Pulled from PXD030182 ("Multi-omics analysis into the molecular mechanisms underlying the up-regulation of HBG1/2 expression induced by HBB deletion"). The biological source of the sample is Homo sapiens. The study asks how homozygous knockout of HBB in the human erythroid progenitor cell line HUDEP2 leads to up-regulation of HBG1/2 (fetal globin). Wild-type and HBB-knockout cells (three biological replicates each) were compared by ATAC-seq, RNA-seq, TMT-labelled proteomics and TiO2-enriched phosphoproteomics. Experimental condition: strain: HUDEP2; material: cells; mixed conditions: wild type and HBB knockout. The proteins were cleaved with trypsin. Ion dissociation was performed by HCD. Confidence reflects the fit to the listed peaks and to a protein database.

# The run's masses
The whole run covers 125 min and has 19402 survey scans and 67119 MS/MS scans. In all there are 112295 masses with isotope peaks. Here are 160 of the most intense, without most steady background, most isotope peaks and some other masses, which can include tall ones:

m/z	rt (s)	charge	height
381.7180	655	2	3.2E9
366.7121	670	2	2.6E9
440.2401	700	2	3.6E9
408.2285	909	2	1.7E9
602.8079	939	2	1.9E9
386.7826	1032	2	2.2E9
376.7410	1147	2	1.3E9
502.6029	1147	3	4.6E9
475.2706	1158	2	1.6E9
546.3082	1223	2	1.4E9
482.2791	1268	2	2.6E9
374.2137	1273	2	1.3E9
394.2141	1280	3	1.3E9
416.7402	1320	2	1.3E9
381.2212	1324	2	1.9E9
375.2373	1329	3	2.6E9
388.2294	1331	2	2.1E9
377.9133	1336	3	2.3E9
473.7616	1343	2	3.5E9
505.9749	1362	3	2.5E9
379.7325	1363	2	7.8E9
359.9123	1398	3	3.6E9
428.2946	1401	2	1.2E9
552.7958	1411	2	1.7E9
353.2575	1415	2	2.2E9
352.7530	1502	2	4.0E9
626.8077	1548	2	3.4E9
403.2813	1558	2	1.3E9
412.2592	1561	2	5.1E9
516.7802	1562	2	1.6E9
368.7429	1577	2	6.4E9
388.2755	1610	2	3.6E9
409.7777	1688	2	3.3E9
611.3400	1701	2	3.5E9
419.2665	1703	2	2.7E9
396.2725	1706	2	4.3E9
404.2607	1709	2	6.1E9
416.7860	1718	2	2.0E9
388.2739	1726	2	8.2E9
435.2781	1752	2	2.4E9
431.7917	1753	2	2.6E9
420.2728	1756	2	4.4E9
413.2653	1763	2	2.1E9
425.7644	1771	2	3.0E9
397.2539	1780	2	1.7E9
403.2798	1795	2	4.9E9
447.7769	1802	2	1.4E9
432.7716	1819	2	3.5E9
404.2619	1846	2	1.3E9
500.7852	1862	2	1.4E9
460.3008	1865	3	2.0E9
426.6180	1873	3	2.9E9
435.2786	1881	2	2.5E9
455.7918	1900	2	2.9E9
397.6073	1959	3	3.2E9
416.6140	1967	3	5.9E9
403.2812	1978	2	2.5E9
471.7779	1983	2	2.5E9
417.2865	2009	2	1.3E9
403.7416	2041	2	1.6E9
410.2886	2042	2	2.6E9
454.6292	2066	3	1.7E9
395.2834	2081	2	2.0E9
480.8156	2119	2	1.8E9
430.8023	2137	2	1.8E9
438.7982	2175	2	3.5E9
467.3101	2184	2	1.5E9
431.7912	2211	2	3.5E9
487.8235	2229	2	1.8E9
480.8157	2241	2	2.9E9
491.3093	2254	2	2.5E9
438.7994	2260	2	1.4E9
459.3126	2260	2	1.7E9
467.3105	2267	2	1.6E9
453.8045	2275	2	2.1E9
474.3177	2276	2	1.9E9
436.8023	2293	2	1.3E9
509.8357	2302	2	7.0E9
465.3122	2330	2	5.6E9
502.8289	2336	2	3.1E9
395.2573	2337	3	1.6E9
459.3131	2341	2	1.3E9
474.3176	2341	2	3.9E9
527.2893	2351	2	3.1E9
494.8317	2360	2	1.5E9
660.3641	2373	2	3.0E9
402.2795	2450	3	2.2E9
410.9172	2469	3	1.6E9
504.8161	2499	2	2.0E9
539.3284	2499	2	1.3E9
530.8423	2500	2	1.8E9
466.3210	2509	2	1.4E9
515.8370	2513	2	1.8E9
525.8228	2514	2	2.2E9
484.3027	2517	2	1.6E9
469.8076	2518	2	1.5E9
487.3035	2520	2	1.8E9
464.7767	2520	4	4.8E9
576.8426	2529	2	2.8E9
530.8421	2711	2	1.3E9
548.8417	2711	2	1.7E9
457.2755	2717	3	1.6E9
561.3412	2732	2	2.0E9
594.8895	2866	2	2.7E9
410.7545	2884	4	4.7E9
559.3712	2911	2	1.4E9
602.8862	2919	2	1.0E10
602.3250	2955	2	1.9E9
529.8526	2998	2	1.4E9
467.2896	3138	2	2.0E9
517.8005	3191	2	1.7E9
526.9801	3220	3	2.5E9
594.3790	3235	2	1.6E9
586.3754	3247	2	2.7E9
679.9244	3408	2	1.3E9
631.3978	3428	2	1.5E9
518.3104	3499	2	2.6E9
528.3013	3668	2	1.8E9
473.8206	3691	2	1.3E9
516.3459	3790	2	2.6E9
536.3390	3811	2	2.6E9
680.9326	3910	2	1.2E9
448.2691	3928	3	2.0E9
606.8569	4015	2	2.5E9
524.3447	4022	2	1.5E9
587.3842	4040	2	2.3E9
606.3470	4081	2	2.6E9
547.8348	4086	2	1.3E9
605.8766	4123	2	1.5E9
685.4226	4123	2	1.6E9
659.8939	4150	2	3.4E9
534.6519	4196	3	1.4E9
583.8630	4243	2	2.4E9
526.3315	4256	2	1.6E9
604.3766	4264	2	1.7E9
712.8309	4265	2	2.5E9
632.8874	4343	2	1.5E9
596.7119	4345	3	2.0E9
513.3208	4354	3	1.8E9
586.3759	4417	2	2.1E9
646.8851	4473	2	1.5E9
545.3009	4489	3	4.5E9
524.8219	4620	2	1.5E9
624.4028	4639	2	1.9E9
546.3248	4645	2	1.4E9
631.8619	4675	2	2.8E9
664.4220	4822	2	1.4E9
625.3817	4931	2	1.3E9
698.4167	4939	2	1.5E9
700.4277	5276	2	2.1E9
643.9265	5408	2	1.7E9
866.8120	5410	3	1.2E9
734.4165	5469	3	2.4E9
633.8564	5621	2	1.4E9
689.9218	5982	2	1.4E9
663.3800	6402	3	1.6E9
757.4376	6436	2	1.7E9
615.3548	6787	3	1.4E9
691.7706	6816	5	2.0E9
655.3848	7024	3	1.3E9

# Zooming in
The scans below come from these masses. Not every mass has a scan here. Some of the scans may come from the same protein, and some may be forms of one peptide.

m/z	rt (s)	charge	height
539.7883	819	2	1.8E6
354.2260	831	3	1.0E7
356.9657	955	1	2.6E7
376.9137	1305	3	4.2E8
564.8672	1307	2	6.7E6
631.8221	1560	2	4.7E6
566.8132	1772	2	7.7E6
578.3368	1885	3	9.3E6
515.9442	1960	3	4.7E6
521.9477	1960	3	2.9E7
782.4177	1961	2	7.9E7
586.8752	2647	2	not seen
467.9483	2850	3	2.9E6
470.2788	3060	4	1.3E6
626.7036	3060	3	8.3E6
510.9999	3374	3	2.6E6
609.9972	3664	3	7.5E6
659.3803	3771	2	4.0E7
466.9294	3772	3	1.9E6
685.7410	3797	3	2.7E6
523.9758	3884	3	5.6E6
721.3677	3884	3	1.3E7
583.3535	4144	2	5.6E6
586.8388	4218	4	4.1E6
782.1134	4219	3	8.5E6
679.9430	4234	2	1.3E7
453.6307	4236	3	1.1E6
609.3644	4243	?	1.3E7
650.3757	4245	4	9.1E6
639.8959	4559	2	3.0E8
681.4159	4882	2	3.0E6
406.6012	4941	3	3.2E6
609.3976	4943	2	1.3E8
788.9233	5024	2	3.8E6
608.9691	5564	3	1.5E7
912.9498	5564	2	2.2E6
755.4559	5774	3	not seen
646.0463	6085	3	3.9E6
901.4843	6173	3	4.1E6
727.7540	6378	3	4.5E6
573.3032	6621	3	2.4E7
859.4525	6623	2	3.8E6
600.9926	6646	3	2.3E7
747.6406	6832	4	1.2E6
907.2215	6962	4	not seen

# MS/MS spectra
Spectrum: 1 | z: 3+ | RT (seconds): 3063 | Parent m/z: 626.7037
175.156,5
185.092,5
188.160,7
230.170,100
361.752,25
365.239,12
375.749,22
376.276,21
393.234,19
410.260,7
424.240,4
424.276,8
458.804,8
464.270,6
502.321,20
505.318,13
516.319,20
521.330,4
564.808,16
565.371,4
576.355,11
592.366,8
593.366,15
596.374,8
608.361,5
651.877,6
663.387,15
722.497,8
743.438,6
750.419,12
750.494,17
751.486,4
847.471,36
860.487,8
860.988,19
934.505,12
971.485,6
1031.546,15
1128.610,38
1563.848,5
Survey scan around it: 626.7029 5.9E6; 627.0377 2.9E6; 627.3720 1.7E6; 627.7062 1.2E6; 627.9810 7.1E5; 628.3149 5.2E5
Annotation: y1 (376.28), y2 (505.32), y3 (576.36), y4 (663.39), y5 (750.42), y6 (847.47), y6²⁺ (424.24), y7 (934.51), y9 (1128.61), y9²⁺ (564.81), y10²⁺ (743.44), b1 (393.23), b2 (750.49), b2²⁺ (375.75), b3²⁺ (424.28), b5²⁺ (516.32), b7²⁺ (608.36), b8²⁺ (651.88), a1 (365.24), a2 (722.50), internal-PS (185.09), cleaved tag (230.17)
Call: [TMT6plex]-YK[TMT6plex]PPSPSSAEK[TMT6plex] [confident]
Source protein: Nucleoporin NUP188 (NUP188, Q5SRE5)

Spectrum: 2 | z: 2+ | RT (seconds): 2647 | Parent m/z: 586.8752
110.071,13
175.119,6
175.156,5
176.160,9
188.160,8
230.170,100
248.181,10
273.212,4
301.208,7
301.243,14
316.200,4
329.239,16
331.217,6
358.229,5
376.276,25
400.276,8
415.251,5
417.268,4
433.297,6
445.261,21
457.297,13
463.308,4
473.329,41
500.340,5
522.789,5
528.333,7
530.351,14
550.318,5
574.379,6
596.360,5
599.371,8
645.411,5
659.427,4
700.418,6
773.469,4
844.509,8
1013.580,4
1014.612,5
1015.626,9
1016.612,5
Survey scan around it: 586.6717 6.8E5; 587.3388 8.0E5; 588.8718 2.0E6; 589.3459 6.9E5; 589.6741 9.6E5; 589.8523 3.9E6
Annotation: y1 (376.28), y2 (473.33), y3 (574.38), y4 (645.41), y6 (773.47), y7 (844.51), b1 (329.24), b2 (400.28), b3 (457.30), b4 (528.33), b5 (599.37), b6 (700.42), a1 (301.24), a4 (500.34), cleaved tag (230.17)
Call: [TMT6plex]-VAGAATPK[TMT6plex] [confident]
Source protein: Histone H1.3 (H1-3, P16402)

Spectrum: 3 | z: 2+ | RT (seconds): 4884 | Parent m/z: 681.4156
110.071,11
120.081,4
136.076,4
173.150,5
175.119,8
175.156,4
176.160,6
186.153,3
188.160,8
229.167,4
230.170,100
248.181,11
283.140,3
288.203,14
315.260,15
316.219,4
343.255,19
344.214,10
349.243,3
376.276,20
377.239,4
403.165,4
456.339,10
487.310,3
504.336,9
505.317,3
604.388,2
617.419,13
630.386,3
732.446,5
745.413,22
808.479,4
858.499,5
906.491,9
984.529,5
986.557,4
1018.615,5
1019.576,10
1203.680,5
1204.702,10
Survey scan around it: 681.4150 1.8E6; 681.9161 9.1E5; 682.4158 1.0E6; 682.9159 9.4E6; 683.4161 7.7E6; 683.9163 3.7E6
Annotation: y1 (376.28), y2 (505.32), y3 (604.39), y5 (808.48), y7 (1018.62), b1 (344.21), b7 (986.56), y2-H2O (487.31), a1 (316.22), Imm-F (120.08), cleaved tag (230.17)
Call: [TMT6plex]-NPIGFVEK[TMT6plex] [probable]
Source protein: ZZ-type zinc finger-containing protein 3 (ZZZ3, Q8IYH5)

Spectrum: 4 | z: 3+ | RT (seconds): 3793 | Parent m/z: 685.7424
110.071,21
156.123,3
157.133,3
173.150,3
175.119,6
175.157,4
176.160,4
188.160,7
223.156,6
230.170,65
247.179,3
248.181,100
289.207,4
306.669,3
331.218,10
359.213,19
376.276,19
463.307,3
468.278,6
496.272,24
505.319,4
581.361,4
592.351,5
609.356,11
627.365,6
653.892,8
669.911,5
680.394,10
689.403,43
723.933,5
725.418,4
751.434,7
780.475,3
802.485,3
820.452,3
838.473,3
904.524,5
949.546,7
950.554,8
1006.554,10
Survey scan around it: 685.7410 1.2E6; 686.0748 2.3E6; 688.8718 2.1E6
Annotation: y1 (376.28), y10²⁺ (723.93), b3 (609.36), b4 (680.39), b6-H2O (820.45), a3 (581.36), Imm-H (110.07), cleaved tag (230.17)
Call: [TMT6plex]-IHEATGMPAGK[TMT6plex]QK[TMT6plex] [possible]
Source protein: Splicing factor 3A subunit 1 (SF3A1, Q15459), if the peptide is right

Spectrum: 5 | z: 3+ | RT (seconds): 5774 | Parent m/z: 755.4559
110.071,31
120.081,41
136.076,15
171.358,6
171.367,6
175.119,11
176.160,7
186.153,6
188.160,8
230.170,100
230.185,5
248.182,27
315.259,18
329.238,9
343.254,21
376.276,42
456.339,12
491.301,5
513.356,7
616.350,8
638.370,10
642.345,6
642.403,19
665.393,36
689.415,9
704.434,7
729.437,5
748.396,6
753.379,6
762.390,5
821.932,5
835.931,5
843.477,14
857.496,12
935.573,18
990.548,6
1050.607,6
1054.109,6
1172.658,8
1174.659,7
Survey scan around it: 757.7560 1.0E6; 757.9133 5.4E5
Annotation: y1 (376.28), y2 (491.30), y3 (638.37), y6 (935.57), y7 (1050.61), y8²⁺ (704.43), b1 (343.25), b2 (456.34), b7 (857.50), b9²⁺ (665.39), a1 (315.26), Imm-F (120.08), cleaved tag (230.17)
Call: [TMT6plex]-ILTGGADK[TMT6plex]N[Deamidated]VVVFDK[TMT6plex] [confident]
Source protein: Pre-mRNA-processing factor 19 (PRPF19, Q9UMS4)

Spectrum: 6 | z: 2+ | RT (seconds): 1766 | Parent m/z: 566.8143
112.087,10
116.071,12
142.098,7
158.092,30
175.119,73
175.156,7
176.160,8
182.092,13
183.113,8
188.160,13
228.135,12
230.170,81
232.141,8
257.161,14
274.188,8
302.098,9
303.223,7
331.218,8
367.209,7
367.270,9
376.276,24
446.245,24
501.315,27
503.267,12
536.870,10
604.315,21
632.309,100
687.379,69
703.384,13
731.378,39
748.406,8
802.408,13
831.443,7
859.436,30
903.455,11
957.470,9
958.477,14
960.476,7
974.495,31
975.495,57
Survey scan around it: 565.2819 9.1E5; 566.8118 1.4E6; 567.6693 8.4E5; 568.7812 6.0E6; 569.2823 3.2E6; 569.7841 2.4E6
Annotation: y1 (175.12), y2 (274.19), y4 (501.32), y6 (687.38), y7 (802.41), b1 (331.22), b2 (446.25), b3 (503.27), b4 (632.31), b5 (731.38), b6 (859.44), y1-NH3 (158.09), y2-NH3 (257.16), a1 (303.22), a4 (604.32), a5 (703.38), a6 (831.44), internal-VQ (228.14), internal-DGE (302.10), Imm-R-NH3 (112.09), cleaved tag (230.17)
Call: [TMT6plex]-TDGEVQVR [confident]
Source protein: Transport and Golgi organization protein 6 homolog (TANGO6, Q9C0B7)

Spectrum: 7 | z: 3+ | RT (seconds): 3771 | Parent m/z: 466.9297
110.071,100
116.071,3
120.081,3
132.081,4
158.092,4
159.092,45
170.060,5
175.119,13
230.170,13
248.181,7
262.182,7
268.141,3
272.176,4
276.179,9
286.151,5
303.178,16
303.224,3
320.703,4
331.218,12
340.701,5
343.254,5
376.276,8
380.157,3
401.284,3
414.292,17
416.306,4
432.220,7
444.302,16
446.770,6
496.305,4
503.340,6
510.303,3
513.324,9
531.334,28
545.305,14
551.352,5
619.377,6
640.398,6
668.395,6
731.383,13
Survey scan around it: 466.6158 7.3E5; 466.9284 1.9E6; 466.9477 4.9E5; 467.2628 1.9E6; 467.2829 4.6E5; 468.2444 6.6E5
Annotation: y1 (175.12), y2 (303.18), y3 (432.22), y4 (545.31), y5 (731.38), b1 (331.22), b2 (444.30), b3 (531.33), b4 (668.40), y1-NH3 (158.09), y2-NH3 (286.15), b3-H2O (513.32), a1 (303.22), a2 (416.31), a3 (503.34), a4 (640.40), Imm-H (110.07), Imm-W (159.09), cleaved tag (230.17)
Call: [TMT6plex]-TLSHWIEQR [confident]
Source protein: Transport and Golgi organization protein 6 homolog (TANGO6, Q9C0B7)

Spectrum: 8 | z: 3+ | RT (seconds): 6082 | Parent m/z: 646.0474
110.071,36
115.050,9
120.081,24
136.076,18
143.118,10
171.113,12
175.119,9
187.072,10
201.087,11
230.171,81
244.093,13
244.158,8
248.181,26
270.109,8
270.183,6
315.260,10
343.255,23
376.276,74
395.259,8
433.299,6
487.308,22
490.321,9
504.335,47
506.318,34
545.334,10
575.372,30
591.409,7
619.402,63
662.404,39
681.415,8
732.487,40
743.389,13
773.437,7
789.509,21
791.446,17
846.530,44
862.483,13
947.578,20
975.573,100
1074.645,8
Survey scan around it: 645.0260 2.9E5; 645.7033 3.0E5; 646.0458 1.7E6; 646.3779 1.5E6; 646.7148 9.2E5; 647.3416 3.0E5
Annotation: y1 (376.28), y2 (504.34), y3 (575.37), y4 (662.40), y5 (791.45), y6 (862.48), b1 (343.26), b2 (506.32), b3 (619.40), b4 (732.49), b5 (789.51), b6 (846.53), b7 (975.57), b8 (1074.65), y2-NH3 (487.31), y2-NH3²⁺ (244.16), y5-H2O (773.44), a1 (315.26), a3 (591.41), a7 (947.58), internal-GG (115.05), internal-LG-CO (143.12), internal-LG (171.11), internal-GE (187.07), internal-AE (201.09), internal-GGE (244.09), Imm-Y (136.08), cleaved tag (230.17)
Call: [TMT6plex]-LYILGGEVAESAQK[TMT6plex] [confident]
Source protein: PAX-interacting protein 1 (PAXIP1, Q6ZW49)

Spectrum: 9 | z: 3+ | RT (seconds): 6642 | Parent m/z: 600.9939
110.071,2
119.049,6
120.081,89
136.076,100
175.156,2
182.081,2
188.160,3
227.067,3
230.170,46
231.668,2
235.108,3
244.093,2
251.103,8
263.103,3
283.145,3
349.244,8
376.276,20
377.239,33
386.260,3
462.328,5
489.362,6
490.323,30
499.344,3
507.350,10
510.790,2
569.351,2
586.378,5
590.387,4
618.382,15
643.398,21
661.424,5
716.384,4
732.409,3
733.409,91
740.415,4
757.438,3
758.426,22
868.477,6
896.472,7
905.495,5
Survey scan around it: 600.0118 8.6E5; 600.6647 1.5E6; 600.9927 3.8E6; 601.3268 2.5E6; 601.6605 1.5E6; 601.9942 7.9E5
Annotation: y1 (376.28), y2 (489.36), y3 (586.38), y4 (643.40), y5 (758.43), y6 (905.50), b1 (377.24), b2 (490.32), b3 (618.38), b4 (733.41), b5 (896.47), y3-NH3 (569.35), y5-H2O (740.42), b4-NH3 (716.38), a1 (349.24), a2 (462.33), a3 (590.39), a5 (868.48), internal-FD-CO (235.11), internal-QD (244.09), internal-FD (263.10), Imm-F (120.08), Imm-Y (136.08), cleaved tag (230.17)
Call: [TMT6plex]-FLQDYFDGN[Ammonia-loss]LK[TMT6plex] [likely]
Source protein: Protein disulfide-isomerase A3 (PDIA3, P30101), if the peptide is right

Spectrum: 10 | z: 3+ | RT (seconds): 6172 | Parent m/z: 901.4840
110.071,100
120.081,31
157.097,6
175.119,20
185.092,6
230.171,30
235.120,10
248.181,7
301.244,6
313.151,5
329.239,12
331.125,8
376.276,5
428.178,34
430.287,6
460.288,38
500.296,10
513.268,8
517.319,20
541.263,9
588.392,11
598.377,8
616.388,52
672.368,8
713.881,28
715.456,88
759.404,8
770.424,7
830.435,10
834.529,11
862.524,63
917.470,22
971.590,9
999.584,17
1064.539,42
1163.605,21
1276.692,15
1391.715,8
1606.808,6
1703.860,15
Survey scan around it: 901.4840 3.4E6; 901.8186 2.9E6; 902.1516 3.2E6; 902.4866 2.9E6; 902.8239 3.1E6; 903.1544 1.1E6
Annotation: y1 (175.12), y4 (460.29), y6 (672.37), y7 (759.40), y8 (830.44), y9 (917.47), y10 (1064.54), y11 (1163.61), y12 (1276.69), y13 (1391.72), y15 (1606.81), y16 (1703.86), b1 (329.24), b2 (430.29), b3 (517.32), b4 (616.39), b5 (715.46), b6 (862.52), b7 (999.58), b7²⁺ (500.30), b11²⁺ (713.88), b12²⁺ (770.42), b4-H2O (598.38), a1 (301.24), a4 (588.39), a6 (834.53), a7 (971.59), internal-PS-CO (157.10), internal-PS (185.09), internal-HP (235.12), internal-PSQ (313.15), internal-SQD (331.13), internal-PSQD (428.18), internal-PSQDL (541.26), Imm-H (110.07), Imm-F (120.08), cleaved tag (230.17)
Call: [TMT6plex]-VTSVVFHPSQDLVFSASPDATIR [confident]
Source protein: Pre-mRNA-processing factor 19 (PRPF19, Q9UMS4)

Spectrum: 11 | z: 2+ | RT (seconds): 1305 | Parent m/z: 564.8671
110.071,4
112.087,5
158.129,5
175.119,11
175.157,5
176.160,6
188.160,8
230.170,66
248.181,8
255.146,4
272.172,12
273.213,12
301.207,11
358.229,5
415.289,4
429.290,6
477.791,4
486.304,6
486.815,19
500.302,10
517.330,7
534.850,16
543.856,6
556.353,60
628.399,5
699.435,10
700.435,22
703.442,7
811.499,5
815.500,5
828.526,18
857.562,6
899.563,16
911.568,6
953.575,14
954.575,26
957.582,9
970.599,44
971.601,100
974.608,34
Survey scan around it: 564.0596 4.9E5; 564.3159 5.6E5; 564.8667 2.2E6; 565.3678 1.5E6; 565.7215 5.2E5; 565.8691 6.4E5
Annotation: y1 (175.12), y2 (272.17), y6 (828.53), b1 (301.21), b2 (358.23), b4 (500.30), b5 (857.56), y2-NH3 (255.15), y6-NH3 (811.50), a1 (273.21), prec-NH3²⁺ (556.35), Imm-R-NH3 (112.09), cleaved tag (230.17)
Call: [TMT6plex]-AGAAK[TMT6plex]PR [confident]
Source protein: Histone H1.3 (H1-3, P16402)

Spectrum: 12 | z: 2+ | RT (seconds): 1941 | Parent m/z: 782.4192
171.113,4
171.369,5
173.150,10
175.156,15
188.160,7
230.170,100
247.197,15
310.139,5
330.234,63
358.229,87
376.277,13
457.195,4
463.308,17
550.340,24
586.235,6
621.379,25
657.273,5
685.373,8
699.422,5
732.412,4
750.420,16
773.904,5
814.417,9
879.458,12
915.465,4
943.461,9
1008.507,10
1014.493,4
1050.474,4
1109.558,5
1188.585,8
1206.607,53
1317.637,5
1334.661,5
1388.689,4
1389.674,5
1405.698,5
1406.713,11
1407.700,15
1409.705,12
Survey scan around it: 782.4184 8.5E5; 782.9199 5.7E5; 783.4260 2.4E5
Annotation: y1 (376.28), y2 (463.31), y3 (550.34), y4 (621.38), y5 (750.42), y6 (879.46), y7 (1008.51), y8 (1109.56), y9 (1206.61), b1 (358.23), b4 (685.37), b5 (814.42), b6 (943.46), b7 (1014.49), y5-H2O (732.41), a1 (330.23), a6 (915.47), prec-NH3²⁺ (773.90), internal-PTEE (457.20), internal-PTEEE (586.24), internal-PTEEEA (657.27), cleaved tag (230.17)
Call: [TMT6plex]-QPTEEEASSK[TMT6plex] [confident]
Source protein: Splicing factor 3A subunit 1 (SF3A1, Q15459)

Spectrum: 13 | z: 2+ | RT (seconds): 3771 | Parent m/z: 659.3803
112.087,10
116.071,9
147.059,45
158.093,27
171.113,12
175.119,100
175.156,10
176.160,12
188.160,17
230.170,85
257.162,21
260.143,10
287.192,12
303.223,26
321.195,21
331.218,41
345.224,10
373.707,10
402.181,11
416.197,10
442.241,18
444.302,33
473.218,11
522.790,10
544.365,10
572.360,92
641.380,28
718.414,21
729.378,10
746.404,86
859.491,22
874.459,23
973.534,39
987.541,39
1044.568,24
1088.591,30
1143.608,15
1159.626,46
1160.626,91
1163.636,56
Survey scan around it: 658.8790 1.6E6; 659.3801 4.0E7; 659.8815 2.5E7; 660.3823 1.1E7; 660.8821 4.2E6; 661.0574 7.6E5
Annotation: y1 (175.12), y3 (345.22), y7 (874.46), y8 (987.54), b1 (331.22), b2 (444.30), b3 (572.36), b4 (746.40), b5 (859.49), b6 (973.53), b7 (1044.57), y1-NH3 (158.09), y2-NH3 (257.16), y4-NH3 (442.24), b4-NH3 (729.38), a1 (303.22), a3 (544.37), a4 (718.41), internal-AV (171.11), internal-C[+71.0371]LN (402.18), internal-LQC[+71.0371] (416.20), internal-C[+71.0371]LNA (473.22), Imm-R-NH3 (112.09), cleaved tag (230.17)
Call: [+229.1629]-TLQC[+71.0371]LNAVR [probable]
Source protein: Nucleoporin NUP188 (NUP188, Q5SRE5)

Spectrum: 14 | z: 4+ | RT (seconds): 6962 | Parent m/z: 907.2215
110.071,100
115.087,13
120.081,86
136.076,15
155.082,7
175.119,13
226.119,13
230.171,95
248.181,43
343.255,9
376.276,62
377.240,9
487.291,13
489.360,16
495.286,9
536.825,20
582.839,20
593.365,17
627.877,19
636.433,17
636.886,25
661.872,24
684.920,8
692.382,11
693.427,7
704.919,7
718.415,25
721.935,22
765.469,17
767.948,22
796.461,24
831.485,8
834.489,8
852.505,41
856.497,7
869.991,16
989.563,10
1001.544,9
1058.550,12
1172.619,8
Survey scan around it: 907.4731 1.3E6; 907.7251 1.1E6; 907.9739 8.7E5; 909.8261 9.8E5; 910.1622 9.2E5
Annotation: y1 (376.28), y2 (489.36), y3 (636.43), y4 (765.47), y5 (852.51), y6 (989.56), y6²⁺ (495.29), b1 (377.24), b4 (692.38), b6²⁺ (582.84), b8²⁺ (661.87), b9²⁺ (718.42), b10²⁺ (767.95), b11²⁺ (796.46), b12²⁺ (869.99), b15²⁺ (1058.55), y5-H2O (834.49), y8-NH3 (1172.62), Imm-H (110.07), Imm-F (120.08), cleaved tag (230.17)
Call: [TMT6plex]-FISDK[TMT6plex]DASIVGFFDDSFSEAHSEFLK[TMT6plex] [confident]
Source protein: Protein disulfide-isomerase A3 (PDIA3, P30101)

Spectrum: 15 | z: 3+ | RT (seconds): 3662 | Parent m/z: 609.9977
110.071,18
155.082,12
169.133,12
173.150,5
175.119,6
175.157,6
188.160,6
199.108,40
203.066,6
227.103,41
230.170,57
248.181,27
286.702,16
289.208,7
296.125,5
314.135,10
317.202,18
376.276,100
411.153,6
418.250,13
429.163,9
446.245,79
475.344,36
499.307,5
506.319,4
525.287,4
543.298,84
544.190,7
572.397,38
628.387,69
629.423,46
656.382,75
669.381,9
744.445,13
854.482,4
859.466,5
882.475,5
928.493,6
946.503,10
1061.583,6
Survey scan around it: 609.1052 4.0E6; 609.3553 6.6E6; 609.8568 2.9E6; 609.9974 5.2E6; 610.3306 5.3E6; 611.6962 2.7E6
Annotation: y1 (376.28), y2 (475.34), y3 (572.40), y3²⁺ (286.70), y4 (629.42), y5 (744.45), y6 (859.47), y7 (946.50), b1 (317.20), b2 (446.25), b3 (543.30), b4 (656.38), b6 (882.48), y7-H2O (928.49), b3-H2O (525.29), a1 (289.21), a2 (418.25), a4 (628.39), a6 (854.48), internal-GP (155.08), internal-EP-CO (199.11), internal-SN[Deamidated] (203.07), internal-EP (227.10), internal-PES-H2O (296.13), internal-PES (314.14), internal-PESN[Deamidated] (429.16), internal-PESN[Deamidated]D (544.19), cleaved tag (230.17)
Call: [TMT6plex]-SEPIPESN[Deamidated]DGPVK[TMT6plex] [confident]
Source protein: Protein disulfide-isomerase A3 (PDIA3, P30101)

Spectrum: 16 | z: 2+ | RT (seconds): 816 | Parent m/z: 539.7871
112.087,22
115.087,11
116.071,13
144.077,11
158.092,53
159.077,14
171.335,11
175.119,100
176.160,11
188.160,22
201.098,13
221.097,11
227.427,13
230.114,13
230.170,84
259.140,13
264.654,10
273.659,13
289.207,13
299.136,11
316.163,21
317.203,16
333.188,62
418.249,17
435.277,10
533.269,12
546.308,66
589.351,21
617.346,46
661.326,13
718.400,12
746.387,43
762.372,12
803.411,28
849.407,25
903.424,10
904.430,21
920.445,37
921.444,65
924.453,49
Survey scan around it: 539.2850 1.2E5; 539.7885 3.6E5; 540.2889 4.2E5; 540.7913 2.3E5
Annotation: y1 (175.12), y3 (333.19), y5 (533.27), y6 (661.33), y7 (762.37), b1 (317.20), b2 (418.25), b3 (546.31), b4 (617.35), b5 (746.39), b6 (803.41), y1-NH3 (158.09), y2-NH3 (259.14), y3-NH3 (316.16), a1 (289.21), a4 (589.35), internal-GT (159.08), internal-TQ (230.11), Imm-R-NH3 (112.09), cleaved tag (230.17)
Call: [TMT6plex]-STQAEGTR [confident]
Source protein: Nucleoporin NUP188 (NUP188, Q5SRE5)

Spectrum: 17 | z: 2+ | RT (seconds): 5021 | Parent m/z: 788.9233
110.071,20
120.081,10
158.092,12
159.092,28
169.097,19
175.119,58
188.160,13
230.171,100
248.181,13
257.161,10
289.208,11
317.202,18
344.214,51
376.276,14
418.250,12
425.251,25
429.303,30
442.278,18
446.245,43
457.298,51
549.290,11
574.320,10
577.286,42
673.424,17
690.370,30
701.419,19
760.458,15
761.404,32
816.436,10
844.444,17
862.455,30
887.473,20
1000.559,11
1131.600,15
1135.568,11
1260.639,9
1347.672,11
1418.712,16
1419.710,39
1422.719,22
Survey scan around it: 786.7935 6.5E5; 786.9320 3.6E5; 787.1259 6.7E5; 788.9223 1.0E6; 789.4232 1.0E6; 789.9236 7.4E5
Annotation: y1 (175.12), y4 (442.28), y7 (816.44), y8 (887.47), y9 (1000.56), y10 (1131.60), y11 (1260.64), b1 (317.20), b2 (446.25), b3 (577.29), b4 (690.37), b5 (761.40), b6 (862.46), b8 (1135.57), y1-NH3 (158.09), y2-NH3 (257.16), y4-NH3 (425.25), b6-H2O (844.44), a1 (289.21), a2 (418.25), a3 (549.29), internal-PA (169.10), Imm-W (159.09), cleaved tag (230.17)
Call: [TMT6plex]-SEMIATWSPAVR [confident]
Source protein: PAX-interacting protein 1 (PAXIP1, Q6ZW49)

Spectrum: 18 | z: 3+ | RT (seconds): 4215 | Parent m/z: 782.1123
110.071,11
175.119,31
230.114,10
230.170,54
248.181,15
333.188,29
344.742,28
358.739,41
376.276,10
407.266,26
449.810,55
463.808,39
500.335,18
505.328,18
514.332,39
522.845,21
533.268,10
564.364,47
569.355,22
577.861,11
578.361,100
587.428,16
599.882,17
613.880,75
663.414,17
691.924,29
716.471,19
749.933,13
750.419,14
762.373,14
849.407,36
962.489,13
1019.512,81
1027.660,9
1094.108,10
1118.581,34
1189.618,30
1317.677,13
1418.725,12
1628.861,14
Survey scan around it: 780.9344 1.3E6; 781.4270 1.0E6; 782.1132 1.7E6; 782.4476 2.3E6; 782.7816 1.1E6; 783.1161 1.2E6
Relative to scan 16, this peptide measures about 1265.76 Da heavier. Shared peaks include scan 16's y1, y3, y5 and y7.
Annotation: y1 (175.12), y3 (333.19), y5 (533.27), y7 (762.37), y8 (849.41), y9 (962.49), y10 (1019.51), y11 (1118.58), y12 (1189.62), y13 (1317.68), y14 (1418.73), y16 (1628.86), b1 (587.43), b2 (716.47), b2²⁺ (358.74), b3²⁺ (407.27), b4²⁺ (463.81), b5 (1027.66), b5²⁺ (514.33), b6²⁺ (578.36), b7²⁺ (613.88), b8²⁺ (663.41), b9²⁺ (691.92), b5-H2O²⁺ (505.33), b6-H2O²⁺ (569.36), internal-TQ (230.11), cleaved tag (230.17)
Call: [TMT6plex]-K[TMT6plex]EPLTQAVGLSTQAEGTR [confident]
Source protein: Nucleoporin NUP188 (NUP188, Q5SRE5)

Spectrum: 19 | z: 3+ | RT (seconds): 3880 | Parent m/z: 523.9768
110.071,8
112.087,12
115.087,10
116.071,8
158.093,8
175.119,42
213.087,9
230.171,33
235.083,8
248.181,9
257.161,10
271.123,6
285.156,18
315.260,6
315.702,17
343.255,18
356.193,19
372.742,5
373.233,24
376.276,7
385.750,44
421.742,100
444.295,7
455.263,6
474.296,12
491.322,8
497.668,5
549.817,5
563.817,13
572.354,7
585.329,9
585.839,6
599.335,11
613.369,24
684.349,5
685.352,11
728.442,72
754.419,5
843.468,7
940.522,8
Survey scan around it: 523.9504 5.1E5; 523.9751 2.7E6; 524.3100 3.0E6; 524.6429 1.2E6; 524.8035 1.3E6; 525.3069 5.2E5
Annotation: y1 (175.12), y4 (444.30), y5 (572.35), y7 (728.44), y8 (843.47), y9 (940.52), b1 (343.26), b2 (474.30), b3²⁺ (315.70), b5²⁺ (421.74), b8²⁺ (563.82), b9²⁺ (599.34), y1-NH3 (158.09), y2-NH3 (257.16), b3-NH3 (613.37), a1 (315.26), internal-PN[Deamidated] (213.09), internal-GVQ (285.16), internal-GVQA (356.19), Imm-R-NH3 (112.09), cleaved tag (230.17)
Call: [TMT6plex]-LMRPN[Deamidated]GVQAVVR [confident]
Source protein: Transport and Golgi organization protein 6 homolog (TANGO6, Q9C0B7)

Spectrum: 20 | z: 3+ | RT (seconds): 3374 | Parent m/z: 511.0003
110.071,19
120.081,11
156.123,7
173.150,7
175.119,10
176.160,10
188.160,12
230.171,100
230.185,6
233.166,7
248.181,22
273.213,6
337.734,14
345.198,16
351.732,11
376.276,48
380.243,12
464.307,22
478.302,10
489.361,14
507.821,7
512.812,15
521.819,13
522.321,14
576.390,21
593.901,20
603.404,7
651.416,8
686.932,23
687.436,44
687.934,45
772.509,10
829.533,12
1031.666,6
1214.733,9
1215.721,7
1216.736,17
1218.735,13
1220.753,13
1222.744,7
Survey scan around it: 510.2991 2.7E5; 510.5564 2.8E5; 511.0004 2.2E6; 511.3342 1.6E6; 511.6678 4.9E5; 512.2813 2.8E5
Annotation: y1 (376.28), y2 (489.36), y3 (576.39), y5 (772.51), y6 (829.53), y7²⁺ (593.90), b1 (345.20), b2²⁺ (351.73), b3²⁺ (380.24), b5²⁺ (478.30), b6²⁺ (521.82), b6-H2O²⁺ (512.81), cleaved tag (230.17), b6²⁺ M+1 (522.32)
Call: [TMT6plex]-N[Deamidated]K[TMT6plex]GPVSIK[TMT6plex] [confident]
Source protein: Splicing factor 3A subunit 1 (SF3A1, Q15459)

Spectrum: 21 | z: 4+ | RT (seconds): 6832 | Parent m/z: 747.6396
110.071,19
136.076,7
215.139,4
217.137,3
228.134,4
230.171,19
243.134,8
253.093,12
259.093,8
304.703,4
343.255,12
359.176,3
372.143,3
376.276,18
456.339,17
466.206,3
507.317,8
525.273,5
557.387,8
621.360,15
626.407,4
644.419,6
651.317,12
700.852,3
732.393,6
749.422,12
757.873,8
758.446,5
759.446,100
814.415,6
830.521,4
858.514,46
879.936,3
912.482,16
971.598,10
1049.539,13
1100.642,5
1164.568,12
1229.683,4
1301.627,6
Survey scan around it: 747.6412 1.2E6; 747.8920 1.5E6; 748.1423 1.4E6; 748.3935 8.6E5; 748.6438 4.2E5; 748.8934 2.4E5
Annotation: y1 (376.28), y2 (507.32), y3 (621.36), y4 (749.42), y5 (912.48), y6 (1049.54), y6²⁺ (525.27), y7 (1164.57), y8 (1301.63), y8²⁺ (651.32), y9²⁺ (700.85), y10²⁺ (757.87), y11²⁺ (814.42), y12²⁺ (879.94), b1 (343.26), b2 (456.34), b3 (557.39), b4 (644.42), b5 (759.45), b6 (858.51), b7 (971.60), b8 (1100.64), b9 (1229.68), y4-NH3 (732.39), b4-H2O (626.41), a6 (830.52), internal-IT (215.14), internal-LN (228.13), internal-LE (243.13), internal-HD (253.09), internal-EE (259.09), internal-MLN (359.18), internal-NVHD (466.21), Imm-H (110.07), Imm-Y (136.08), cleaved tag (230.17)
Call: [TMT6plex]-LITSDVLEEMLNVHDHYQNMK[TMT6plex] [confident]
Source protein: snRNA-activating protein complex subunit 1 (SNAPC1, Q16533)

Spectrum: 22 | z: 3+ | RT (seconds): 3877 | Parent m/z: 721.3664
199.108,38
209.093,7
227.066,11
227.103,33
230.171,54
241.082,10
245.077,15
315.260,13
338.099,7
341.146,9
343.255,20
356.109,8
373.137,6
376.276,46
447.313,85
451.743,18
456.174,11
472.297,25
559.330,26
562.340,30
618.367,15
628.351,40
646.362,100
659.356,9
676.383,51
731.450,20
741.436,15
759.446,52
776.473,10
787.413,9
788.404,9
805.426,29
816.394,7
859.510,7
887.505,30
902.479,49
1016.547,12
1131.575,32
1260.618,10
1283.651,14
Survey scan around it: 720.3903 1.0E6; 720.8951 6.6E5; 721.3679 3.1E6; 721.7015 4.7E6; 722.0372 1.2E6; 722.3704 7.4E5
Annotation: y1 (376.28), y2 (447.31), y3 (562.34), y4 (676.38), y5 (805.43), y6 (902.48), y6²⁺ (451.74), b1 (343.26), b2 (472.30), b3 (559.33), b4 (646.36), b5 (759.45), b6 (887.51), b7 (1016.55), b8 (1131.58), b9 (1260.62), y4-NH3 (659.36), y5-H2O (787.41), y5-NH3 (788.40), b4-H2O (628.35), b5-H2O (741.44), a1 (315.26), a4 (618.37), a5 (731.45), a6 (859.51), internal-EP-CO (199.11), internal-EP-H2O (209.09), internal-ED-H2O (227.07), internal-EP (227.10), internal-ED (245.08), internal-PEN (341.15), internal-QED (373.14), internal-PEND (456.17), cleaved tag (230.17)
Call: [TMT6plex]-IESSLQEDEPENDAK[TMT6plex] [confident]
Source protein: Complex I assembly factor TIMMDC1, mitochondrial (TIMMDC1, Q9NPL8)

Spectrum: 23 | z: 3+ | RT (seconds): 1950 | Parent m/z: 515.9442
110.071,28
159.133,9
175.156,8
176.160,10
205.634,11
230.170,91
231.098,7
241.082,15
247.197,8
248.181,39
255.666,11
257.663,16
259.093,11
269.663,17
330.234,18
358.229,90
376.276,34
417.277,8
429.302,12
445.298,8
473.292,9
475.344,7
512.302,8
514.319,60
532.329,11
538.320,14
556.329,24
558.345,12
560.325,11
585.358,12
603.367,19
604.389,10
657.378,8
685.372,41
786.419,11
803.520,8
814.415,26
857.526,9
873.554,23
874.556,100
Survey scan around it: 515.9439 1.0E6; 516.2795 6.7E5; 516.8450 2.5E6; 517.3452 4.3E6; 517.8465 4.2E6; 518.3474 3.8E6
Relative to scan 12, the neutral mass is about 18.01 Da lighter. Shared peaks include that scan's b1, b4, b5 and y1. Shifted by that mass: scan 12's y2 to 445.30, y3 to 532.33, y4 to 603.37.
Annotation: y1 (376.28), y2 (445.30), y3 (532.33), y4 (603.37), b1 (358.23), b3 (556.33), b4 (685.37), b5 (814.42), y3-H2O (514.32), y3-H2O²⁺ (257.66), y4-H2O (585.36), b3-H2O (538.32), a1 (330.23), a4 (657.38), a5 (786.42), internal-TE (231.10), internal-EE-H2O (241.08), internal-EE (259.09), cleaved tag (230.17)
Call: [TMT6plex]-QPTEEEASS[Dehydrated]K[TMT6plex] [likely]; or [TMT6plex]-QPTEEEAS[Dehydrated]SK[TMT6plex] [unlikely]
Source protein: Splicing factor 3A subunit 1 (SF3A1, Q15459)

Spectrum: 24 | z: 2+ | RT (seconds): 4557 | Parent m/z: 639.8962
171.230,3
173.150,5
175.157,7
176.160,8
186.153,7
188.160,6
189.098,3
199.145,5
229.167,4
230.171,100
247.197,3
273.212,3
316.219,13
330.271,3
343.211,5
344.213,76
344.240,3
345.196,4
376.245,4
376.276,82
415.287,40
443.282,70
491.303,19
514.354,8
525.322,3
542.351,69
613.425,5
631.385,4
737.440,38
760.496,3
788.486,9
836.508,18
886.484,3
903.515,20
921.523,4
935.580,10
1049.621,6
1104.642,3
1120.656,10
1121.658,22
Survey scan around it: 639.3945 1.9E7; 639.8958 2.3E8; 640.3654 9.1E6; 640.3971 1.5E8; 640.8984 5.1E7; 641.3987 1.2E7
Relative to scan 5, this peptide measures about 985.57 Da lighter. The peaks in common include scan 5's y1, y2 and y6.
Annotation: y1 (376.28), y2 (491.30), y4 (737.44), y5 (836.51), y6 (935.58), b1 (344.21), b2 (443.28), b3 (542.35), b5 (788.49), b6 (903.52), b3-NH3 (525.32), b6-NH3 (886.48), a1 (316.22), a2 (415.29), a3 (514.35), a5 (760.50), prec-NH3²⁺ (631.39), internal-VV (199.15), cleaved tag (230.17)
Call: [TMT6plex]-NVVVFDK[TMT6plex] [confident]
Source protein: Pre-mRNA-processing factor 19 (PRPF19, Q9UMS4) (or a close relative)

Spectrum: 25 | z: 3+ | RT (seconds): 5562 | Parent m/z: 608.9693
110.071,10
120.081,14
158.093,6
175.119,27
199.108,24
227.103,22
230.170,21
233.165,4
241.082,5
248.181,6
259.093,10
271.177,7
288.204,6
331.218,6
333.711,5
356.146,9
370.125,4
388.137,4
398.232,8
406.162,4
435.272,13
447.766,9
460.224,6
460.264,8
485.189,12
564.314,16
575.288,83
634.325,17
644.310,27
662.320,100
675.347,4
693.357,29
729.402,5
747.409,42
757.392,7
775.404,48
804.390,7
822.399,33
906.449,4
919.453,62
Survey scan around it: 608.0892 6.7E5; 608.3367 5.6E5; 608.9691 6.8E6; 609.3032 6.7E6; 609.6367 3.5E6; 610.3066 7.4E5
Annotation: y1 (175.12), y2 (288.20), y3 (435.27), y4 (564.31), y5 (693.36), y6 (822.40), y7 (919.45), b1 (331.22), b2 (460.26), b3 (575.29), b4 (662.32), b5 (775.40), b6 (906.45), y1-NH3 (158.09), y2-NH3 (271.18), y5-H2O (675.35), y6-H2O (804.39), b4-H2O (644.31), b5-H2O (757.39), a4 (634.33), a5 (747.41), internal-PE-CO (199.11), internal-PE (227.10), internal-EE-H2O (241.08), internal-EE (259.09), internal-PEE (356.15), internal-EEE-H2O (370.13), internal-EEE (388.14), internal-EEF (406.16), internal-PEEE (485.19), Imm-F (120.08), cleaved tag (230.17)
Call: [TMT6plex]-TEDSLMPEEEFLR [confident]
Source protein: Splicing factor 3A subunit 1 (SF3A1, Q15459)

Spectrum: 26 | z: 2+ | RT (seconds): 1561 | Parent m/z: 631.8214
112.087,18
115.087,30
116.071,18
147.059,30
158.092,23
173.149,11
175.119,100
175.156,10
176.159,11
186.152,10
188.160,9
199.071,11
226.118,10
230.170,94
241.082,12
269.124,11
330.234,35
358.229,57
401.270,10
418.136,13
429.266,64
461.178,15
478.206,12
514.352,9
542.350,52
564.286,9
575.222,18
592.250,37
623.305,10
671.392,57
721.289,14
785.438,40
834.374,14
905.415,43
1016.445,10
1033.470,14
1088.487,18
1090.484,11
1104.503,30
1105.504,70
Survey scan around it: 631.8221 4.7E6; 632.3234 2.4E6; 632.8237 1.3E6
Annotation: y1 (175.12), y3 (478.21), y4 (592.25), y5 (721.29), y6 (834.37), y7 (905.42), b1 (358.23), b2 (429.27), b3 (542.35), b4 (671.39), b5 (785.44), y1-NH3 (158.09), y3-NH3 (461.18), y4-NH3 (575.22), a1 (330.23), a2 (401.27), a3 (514.35), prec-NH3²⁺ (623.31), internal-ENC[+71.0371] (418.14), Imm-R-NH3 (112.09), cleaved tag (230.17)
Call: [+229.1629]-QAIENC[+71.0371]ER [probable]
Source protein: ZZ-type zinc finger-containing protein 3 (ZZZ3, Q8IYH5)

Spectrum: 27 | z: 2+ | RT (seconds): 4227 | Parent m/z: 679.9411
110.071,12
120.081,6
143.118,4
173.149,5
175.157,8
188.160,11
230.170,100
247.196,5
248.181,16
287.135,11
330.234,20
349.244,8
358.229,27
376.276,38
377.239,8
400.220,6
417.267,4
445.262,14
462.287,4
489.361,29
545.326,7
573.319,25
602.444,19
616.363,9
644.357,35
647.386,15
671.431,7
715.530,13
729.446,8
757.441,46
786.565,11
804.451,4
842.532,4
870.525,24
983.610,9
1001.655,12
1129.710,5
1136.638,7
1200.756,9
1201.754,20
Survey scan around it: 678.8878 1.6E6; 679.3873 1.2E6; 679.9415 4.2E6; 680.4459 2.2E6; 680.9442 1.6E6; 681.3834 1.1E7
Annotation: y1 (376.28), y2 (489.36), y3 (602.44), y4 (715.53), y5 (786.57), y7 (1001.66), b1 (358.23), b2 (445.26), b3 (573.32), b4 (644.36), b5 (757.44), b6 (870.53), b7 (983.61), a1 (330.23), a2 (417.27), a3 (545.33), a4 (616.36), a5 (729.45), a6 (842.53), prec-NH3²⁺ (671.43), internal-SQA (287.14), internal-SQAL (400.22), cleaved tag (230.17)
Call: [TMT6plex]-QSQALILK[TMT6plex] [confident]
Source protein: Nucleoporin NUP188 (NUP188, Q5SRE5)

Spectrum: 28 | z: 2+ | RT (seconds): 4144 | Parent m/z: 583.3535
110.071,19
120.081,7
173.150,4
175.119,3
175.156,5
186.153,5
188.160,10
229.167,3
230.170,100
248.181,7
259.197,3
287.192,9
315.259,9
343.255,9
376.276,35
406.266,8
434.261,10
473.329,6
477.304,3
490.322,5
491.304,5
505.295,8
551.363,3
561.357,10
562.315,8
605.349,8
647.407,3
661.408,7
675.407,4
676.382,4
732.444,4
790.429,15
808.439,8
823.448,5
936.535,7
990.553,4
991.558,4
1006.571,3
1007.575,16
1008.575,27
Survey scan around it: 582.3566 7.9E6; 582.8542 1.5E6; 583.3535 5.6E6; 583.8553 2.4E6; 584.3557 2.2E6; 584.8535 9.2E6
Annotation: y1 (376.28), y2 (491.30), y4 (661.41), y5 (732.44), b1 (287.19), b2 (434.26), b3 (505.30), b4 (562.32), b5 (675.41), b6 (790.43), a1 (259.20), a2 (406.27), a3 (477.30), a5 (647.41), Imm-F (120.08), cleaved tag (230.17)
Call: [TMT6plex]-GFAGLDK[TMT6plex] [confident]
Source protein: Transport and Golgi organization protein 6 homolog (TANGO6, Q9C0B7)

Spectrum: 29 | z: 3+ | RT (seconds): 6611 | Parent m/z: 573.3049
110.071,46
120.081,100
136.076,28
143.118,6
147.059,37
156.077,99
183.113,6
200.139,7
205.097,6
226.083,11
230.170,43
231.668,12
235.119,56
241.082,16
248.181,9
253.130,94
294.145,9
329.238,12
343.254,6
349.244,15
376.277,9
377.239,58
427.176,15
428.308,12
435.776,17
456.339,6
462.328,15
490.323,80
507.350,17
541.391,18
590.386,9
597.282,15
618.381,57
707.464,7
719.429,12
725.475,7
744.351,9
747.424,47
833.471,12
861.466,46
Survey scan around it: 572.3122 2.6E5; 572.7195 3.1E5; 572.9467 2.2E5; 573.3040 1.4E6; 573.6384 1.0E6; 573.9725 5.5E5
Annotation: y1 (156.08), y2 (253.13), y3 (427.18), y5 (597.28), y6 (744.35), b1 (377.24), b2 (490.32), b3 (618.38), b4 (747.42), b5 (861.47), y2-H2O (235.12), a1 (349.24), a2 (462.33), a3 (590.39), a4 (719.43), a5 (833.47), internal-FG (205.10), Imm-H (110.07), Imm-F (120.08), cleaved tag (230.17)
Call: [+229.1629]-FIQENIFGIC[+71.0371]PH [probable]
Source protein: Protein disulfide-isomerase A3 (PDIA3, P30101)

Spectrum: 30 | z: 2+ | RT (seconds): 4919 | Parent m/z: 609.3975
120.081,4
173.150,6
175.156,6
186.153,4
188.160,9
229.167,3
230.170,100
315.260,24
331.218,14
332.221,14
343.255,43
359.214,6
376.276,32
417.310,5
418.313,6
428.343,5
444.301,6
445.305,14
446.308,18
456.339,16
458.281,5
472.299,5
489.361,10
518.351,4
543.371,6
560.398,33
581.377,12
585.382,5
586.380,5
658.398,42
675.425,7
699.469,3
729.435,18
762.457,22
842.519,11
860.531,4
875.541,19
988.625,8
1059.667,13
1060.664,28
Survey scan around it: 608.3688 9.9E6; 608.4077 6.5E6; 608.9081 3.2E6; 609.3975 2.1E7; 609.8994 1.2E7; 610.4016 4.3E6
Annotation: y1 (376.28), y2 (489.36), y3 (560.40), y4 (675.43), y5 (762.46), y6 (875.54), b1 (343.26), b2 (456.34), b3 (543.37), b4 (658.40), b5 (729.44), b6 (842.52), a1 (315.26), a2 (428.34), cleaved tag (230.17)
Call: [TMT6plex]-LISDALK[TMT6plex] [confident]
Source protein: rRNA methyltransferase 3, mitochondrial (MRM3, Q9HC36)

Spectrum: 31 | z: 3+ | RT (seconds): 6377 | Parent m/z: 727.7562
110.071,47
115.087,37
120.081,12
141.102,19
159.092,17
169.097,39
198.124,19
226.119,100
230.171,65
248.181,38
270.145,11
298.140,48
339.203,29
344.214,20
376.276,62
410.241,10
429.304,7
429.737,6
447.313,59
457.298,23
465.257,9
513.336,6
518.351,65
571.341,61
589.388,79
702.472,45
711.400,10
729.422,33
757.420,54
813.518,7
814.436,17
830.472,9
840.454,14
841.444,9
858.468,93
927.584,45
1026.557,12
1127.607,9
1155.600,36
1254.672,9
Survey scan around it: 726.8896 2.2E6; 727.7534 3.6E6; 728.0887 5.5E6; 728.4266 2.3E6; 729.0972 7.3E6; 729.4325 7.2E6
Annotation: y1 (376.28), y2 (447.31), y3 (518.35), y4 (589.39), y5 (702.47), y7 (927.58), b1 (344.21), b2 (457.30), b3 (571.34), b4 (757.42), b5 (858.47), b7 (1026.56), b8 (1155.60), b9 (1254.67), b5-H2O (840.45), b5-NH3 (841.44), a2 (429.30), a4 (729.42), a5 (830.47), a8 (1127.61), internal-PA-CO (141.10), internal-PA (169.10), internal-PQ-CO (198.12), internal-PQ (226.12), internal-TPA (270.15), internal-PAE (298.14), internal-PQL (339.20), internal-PQLA (410.24), Imm-W (159.09), cleaved tag (230.17)
Call: [TMT6plex]-NLNWTPAEVPQLAAAK[TMT6plex] [confident]
Source protein: PAX-interacting protein 1 (PAXIP1, Q6ZW49)

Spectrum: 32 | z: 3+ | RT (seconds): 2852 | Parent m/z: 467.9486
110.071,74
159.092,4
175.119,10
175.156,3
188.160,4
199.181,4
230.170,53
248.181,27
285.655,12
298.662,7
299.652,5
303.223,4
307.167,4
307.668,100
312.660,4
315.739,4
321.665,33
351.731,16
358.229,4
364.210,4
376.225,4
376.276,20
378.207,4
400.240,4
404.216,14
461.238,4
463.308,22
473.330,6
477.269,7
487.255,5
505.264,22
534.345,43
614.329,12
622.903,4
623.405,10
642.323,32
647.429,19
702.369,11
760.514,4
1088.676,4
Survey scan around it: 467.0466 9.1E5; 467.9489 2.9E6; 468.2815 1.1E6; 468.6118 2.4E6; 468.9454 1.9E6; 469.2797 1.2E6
Annotation: y1 (376.28), y2 (463.31), y3 (534.35), y4 (647.43), y5 (760.51), b1 (404.22), b2 (505.26), b3 (642.32), b3²⁺ (321.67), b4²⁺ (378.21), b2-H2O (487.26), b3-H2O²⁺ (312.66), a1 (376.23), a2 (477.27), a3 (614.33), Imm-H (110.07), cleaved tag (230.17)
Call: [+229.1629]-C[+71.0371]THLIASK[+229.1629] [probable]
Source protein: PAX-interacting protein 1 (PAXIP1, Q6ZW49)

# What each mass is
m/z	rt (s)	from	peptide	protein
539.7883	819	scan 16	[TMT6plex]-STQAEGTR	NUP188
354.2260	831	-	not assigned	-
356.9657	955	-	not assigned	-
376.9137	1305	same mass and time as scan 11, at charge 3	[TMT6plex]-AGAAK[TMT6plex]PR	H1-3
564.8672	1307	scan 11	[TMT6plex]-AGAAK[TMT6plex]PR	H1-3
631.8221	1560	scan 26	[+229.1629]-QAIENC[+71.0371]ER	ZZZ3
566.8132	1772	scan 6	[TMT6plex]-TDGEVQVR	TANGO6
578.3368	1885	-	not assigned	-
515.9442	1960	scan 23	[TMT6plex]-QPTEEEASS[Dehydrated]K[TMT6plex] (site uncertain)	SF3A1
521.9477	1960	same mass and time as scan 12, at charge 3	[TMT6plex]-QPTEEEASSK[TMT6plex]	SF3A1
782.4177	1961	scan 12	[TMT6plex]-QPTEEEASSK[TMT6plex]	SF3A1
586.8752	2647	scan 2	[TMT6plex]-VAGAATPK[TMT6plex]	H1-3
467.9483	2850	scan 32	[+229.1629]-C[+71.0371]THLIASK[+229.1629]	PAXIP1
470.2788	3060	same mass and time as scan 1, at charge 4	[TMT6plex]-YK[TMT6plex]PPSPSSAEK[TMT6plex]	NUP188
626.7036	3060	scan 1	[TMT6plex]-YK[TMT6plex]PPSPSSAEK[TMT6plex]	NUP188
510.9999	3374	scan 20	[TMT6plex]-N[Deamidated]K[TMT6plex]GPVSIK[TMT6plex]	SF3A1
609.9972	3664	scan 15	[TMT6plex]-SEPIPESN[Deamidated]DGPVK[TMT6plex]	PDIA3
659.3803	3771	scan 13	[+229.1629]-TLQC[+71.0371]LNAVR	NUP188
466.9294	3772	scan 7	[TMT6plex]-TLSHWIEQR	TANGO6
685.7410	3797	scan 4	[TMT6plex]-IHEATGMPAGK[TMT6plex]QK[TMT6plex] (uncertain)	SF3A1, if the peptide is right
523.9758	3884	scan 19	[TMT6plex]-LMRPN[Deamidated]GVQAVVR	TANGO6
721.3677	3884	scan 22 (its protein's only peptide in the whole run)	[TMT6plex]-IESSLQEDEPENDAK[TMT6plex]	TIMMDC1 (rests on one peptide)
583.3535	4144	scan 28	[TMT6plex]-GFAGLDK[TMT6plex]	TANGO6
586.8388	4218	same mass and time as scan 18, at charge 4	[TMT6plex]-K[TMT6plex]EPLTQAVGLSTQAEGTR	NUP188
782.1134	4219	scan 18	[TMT6plex]-K[TMT6plex]EPLTQAVGLSTQAEGTR	NUP188
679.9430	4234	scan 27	[TMT6plex]-QSQALILK[TMT6plex]	NUP188
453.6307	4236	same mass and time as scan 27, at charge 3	[TMT6plex]-QSQALILK[TMT6plex]	NUP188
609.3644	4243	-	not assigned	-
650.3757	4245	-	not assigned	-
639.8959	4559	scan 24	[TMT6plex]-NVVVFDK[TMT6plex]	PRPF19 (or a close relative)
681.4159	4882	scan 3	[TMT6plex]-NPIGFVEK[TMT6plex]	ZZZ3
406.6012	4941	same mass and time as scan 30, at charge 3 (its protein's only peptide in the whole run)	[TMT6plex]-LISDALK[TMT6plex]	MRM3 (rests on one peptide)
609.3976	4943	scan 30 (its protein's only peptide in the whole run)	[TMT6plex]-LISDALK[TMT6plex]	MRM3 (rests on one peptide)
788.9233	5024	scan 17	[TMT6plex]-SEMIATWSPAVR	PAXIP1
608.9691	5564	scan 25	[TMT6plex]-TEDSLMPEEEFLR	SF3A1
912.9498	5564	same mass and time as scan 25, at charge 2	[TMT6plex]-TEDSLMPEEEFLR	SF3A1
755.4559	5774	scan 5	[TMT6plex]-ILTGGADK[TMT6plex]N[Deamidated]VVVFDK[TMT6plex]	PRPF19
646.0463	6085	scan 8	[TMT6plex]-LYILGGEVAESAQK[TMT6plex]	PAXIP1
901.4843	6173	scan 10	[TMT6plex]-VTSVVFHPSQDLVFSASPDATIR	PRPF19
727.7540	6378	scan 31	[TMT6plex]-NLNWTPAEVPQLAAAK[TMT6plex]	PAXIP1
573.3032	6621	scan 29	[+229.1629]-FIQENIFGIC[+71.0371]PH	PDIA3
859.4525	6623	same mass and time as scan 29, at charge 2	[+229.1629]-FIQENIFGIC[+71.0371]PH	PDIA3
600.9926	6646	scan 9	[TMT6plex]-FLQDYFDGN[Ammonia-loss]LK[TMT6plex] (uncertain)	PDIA3, if the peptide is right
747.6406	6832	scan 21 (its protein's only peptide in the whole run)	[TMT6plex]-LITSDVLEEMLNVHDHYQNMK[TMT6plex]	SNAPC1 (rests on one peptide)
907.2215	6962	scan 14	[TMT6plex]-FISDK[TMT6plex]DASIVGFFDDSFSEAHSEFLK[TMT6plex]	PDIA3

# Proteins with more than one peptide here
- Scans 1, 13, 16, 18 and 27: 5 peptides of Nucleoporin NUP188 (NUP188, Q5SRE5). These scans cover residues 50-60, 117-124, 1430-1438 and 1628-1645 of its 1749 residues.
- Scans 2 and 11: 2 peptides of Histone H1.3 (H1-3, P16402). These scans cover residues 124-130 and 142-149 of its 221 residues.
- Scans 3 and 26: 2 peptides of ZZ-type zinc finger-containing protein 3 (ZZZ3, Q8IYH5). These scans cover residues 99-106 and 537-544 of its 903 residues.
- Scans 5, 10 and 24: 3 peptides of Pre-mRNA-processing factor 19 (PRPF19, Q9UMS4). These scans cover residues 237-251 and 267-289 of its 504 residues. 1 of the peptides could also come from a close relative.
- Scans 6, 7, 19 and 28: 4 peptides of Transport and Golgi organization protein 6 homolog (TANGO6, Q9C0B7). These scans cover residues 313-324, 522-528, 860-868 and 1009-1016 of its 1094 residues.
- Scans 8, 17, 31 and 32: 4 peptides of PAX-interacting protein 1 (PAXIP1, Q6ZW49). These scans cover residues 263-278, 325-336 and 886-907 of its 1069 residues.
- Scans 12, 20, 23 and 25: 3 peptides of Splicing factor 3A subunit 1 (SF3A1, Q15459). These scans cover residues 21-30, 687-699 and 701-708 of its 793 residues. Scan 4 may belong here too.
- Scans 14, 15 and 29: 3 peptides of Protein disulfide-isomerase A3 (PDIA3, P30101). These scans cover residues 148-173, 235-246 and 367-379 of its 505 residues. Scan 9 may belong here too.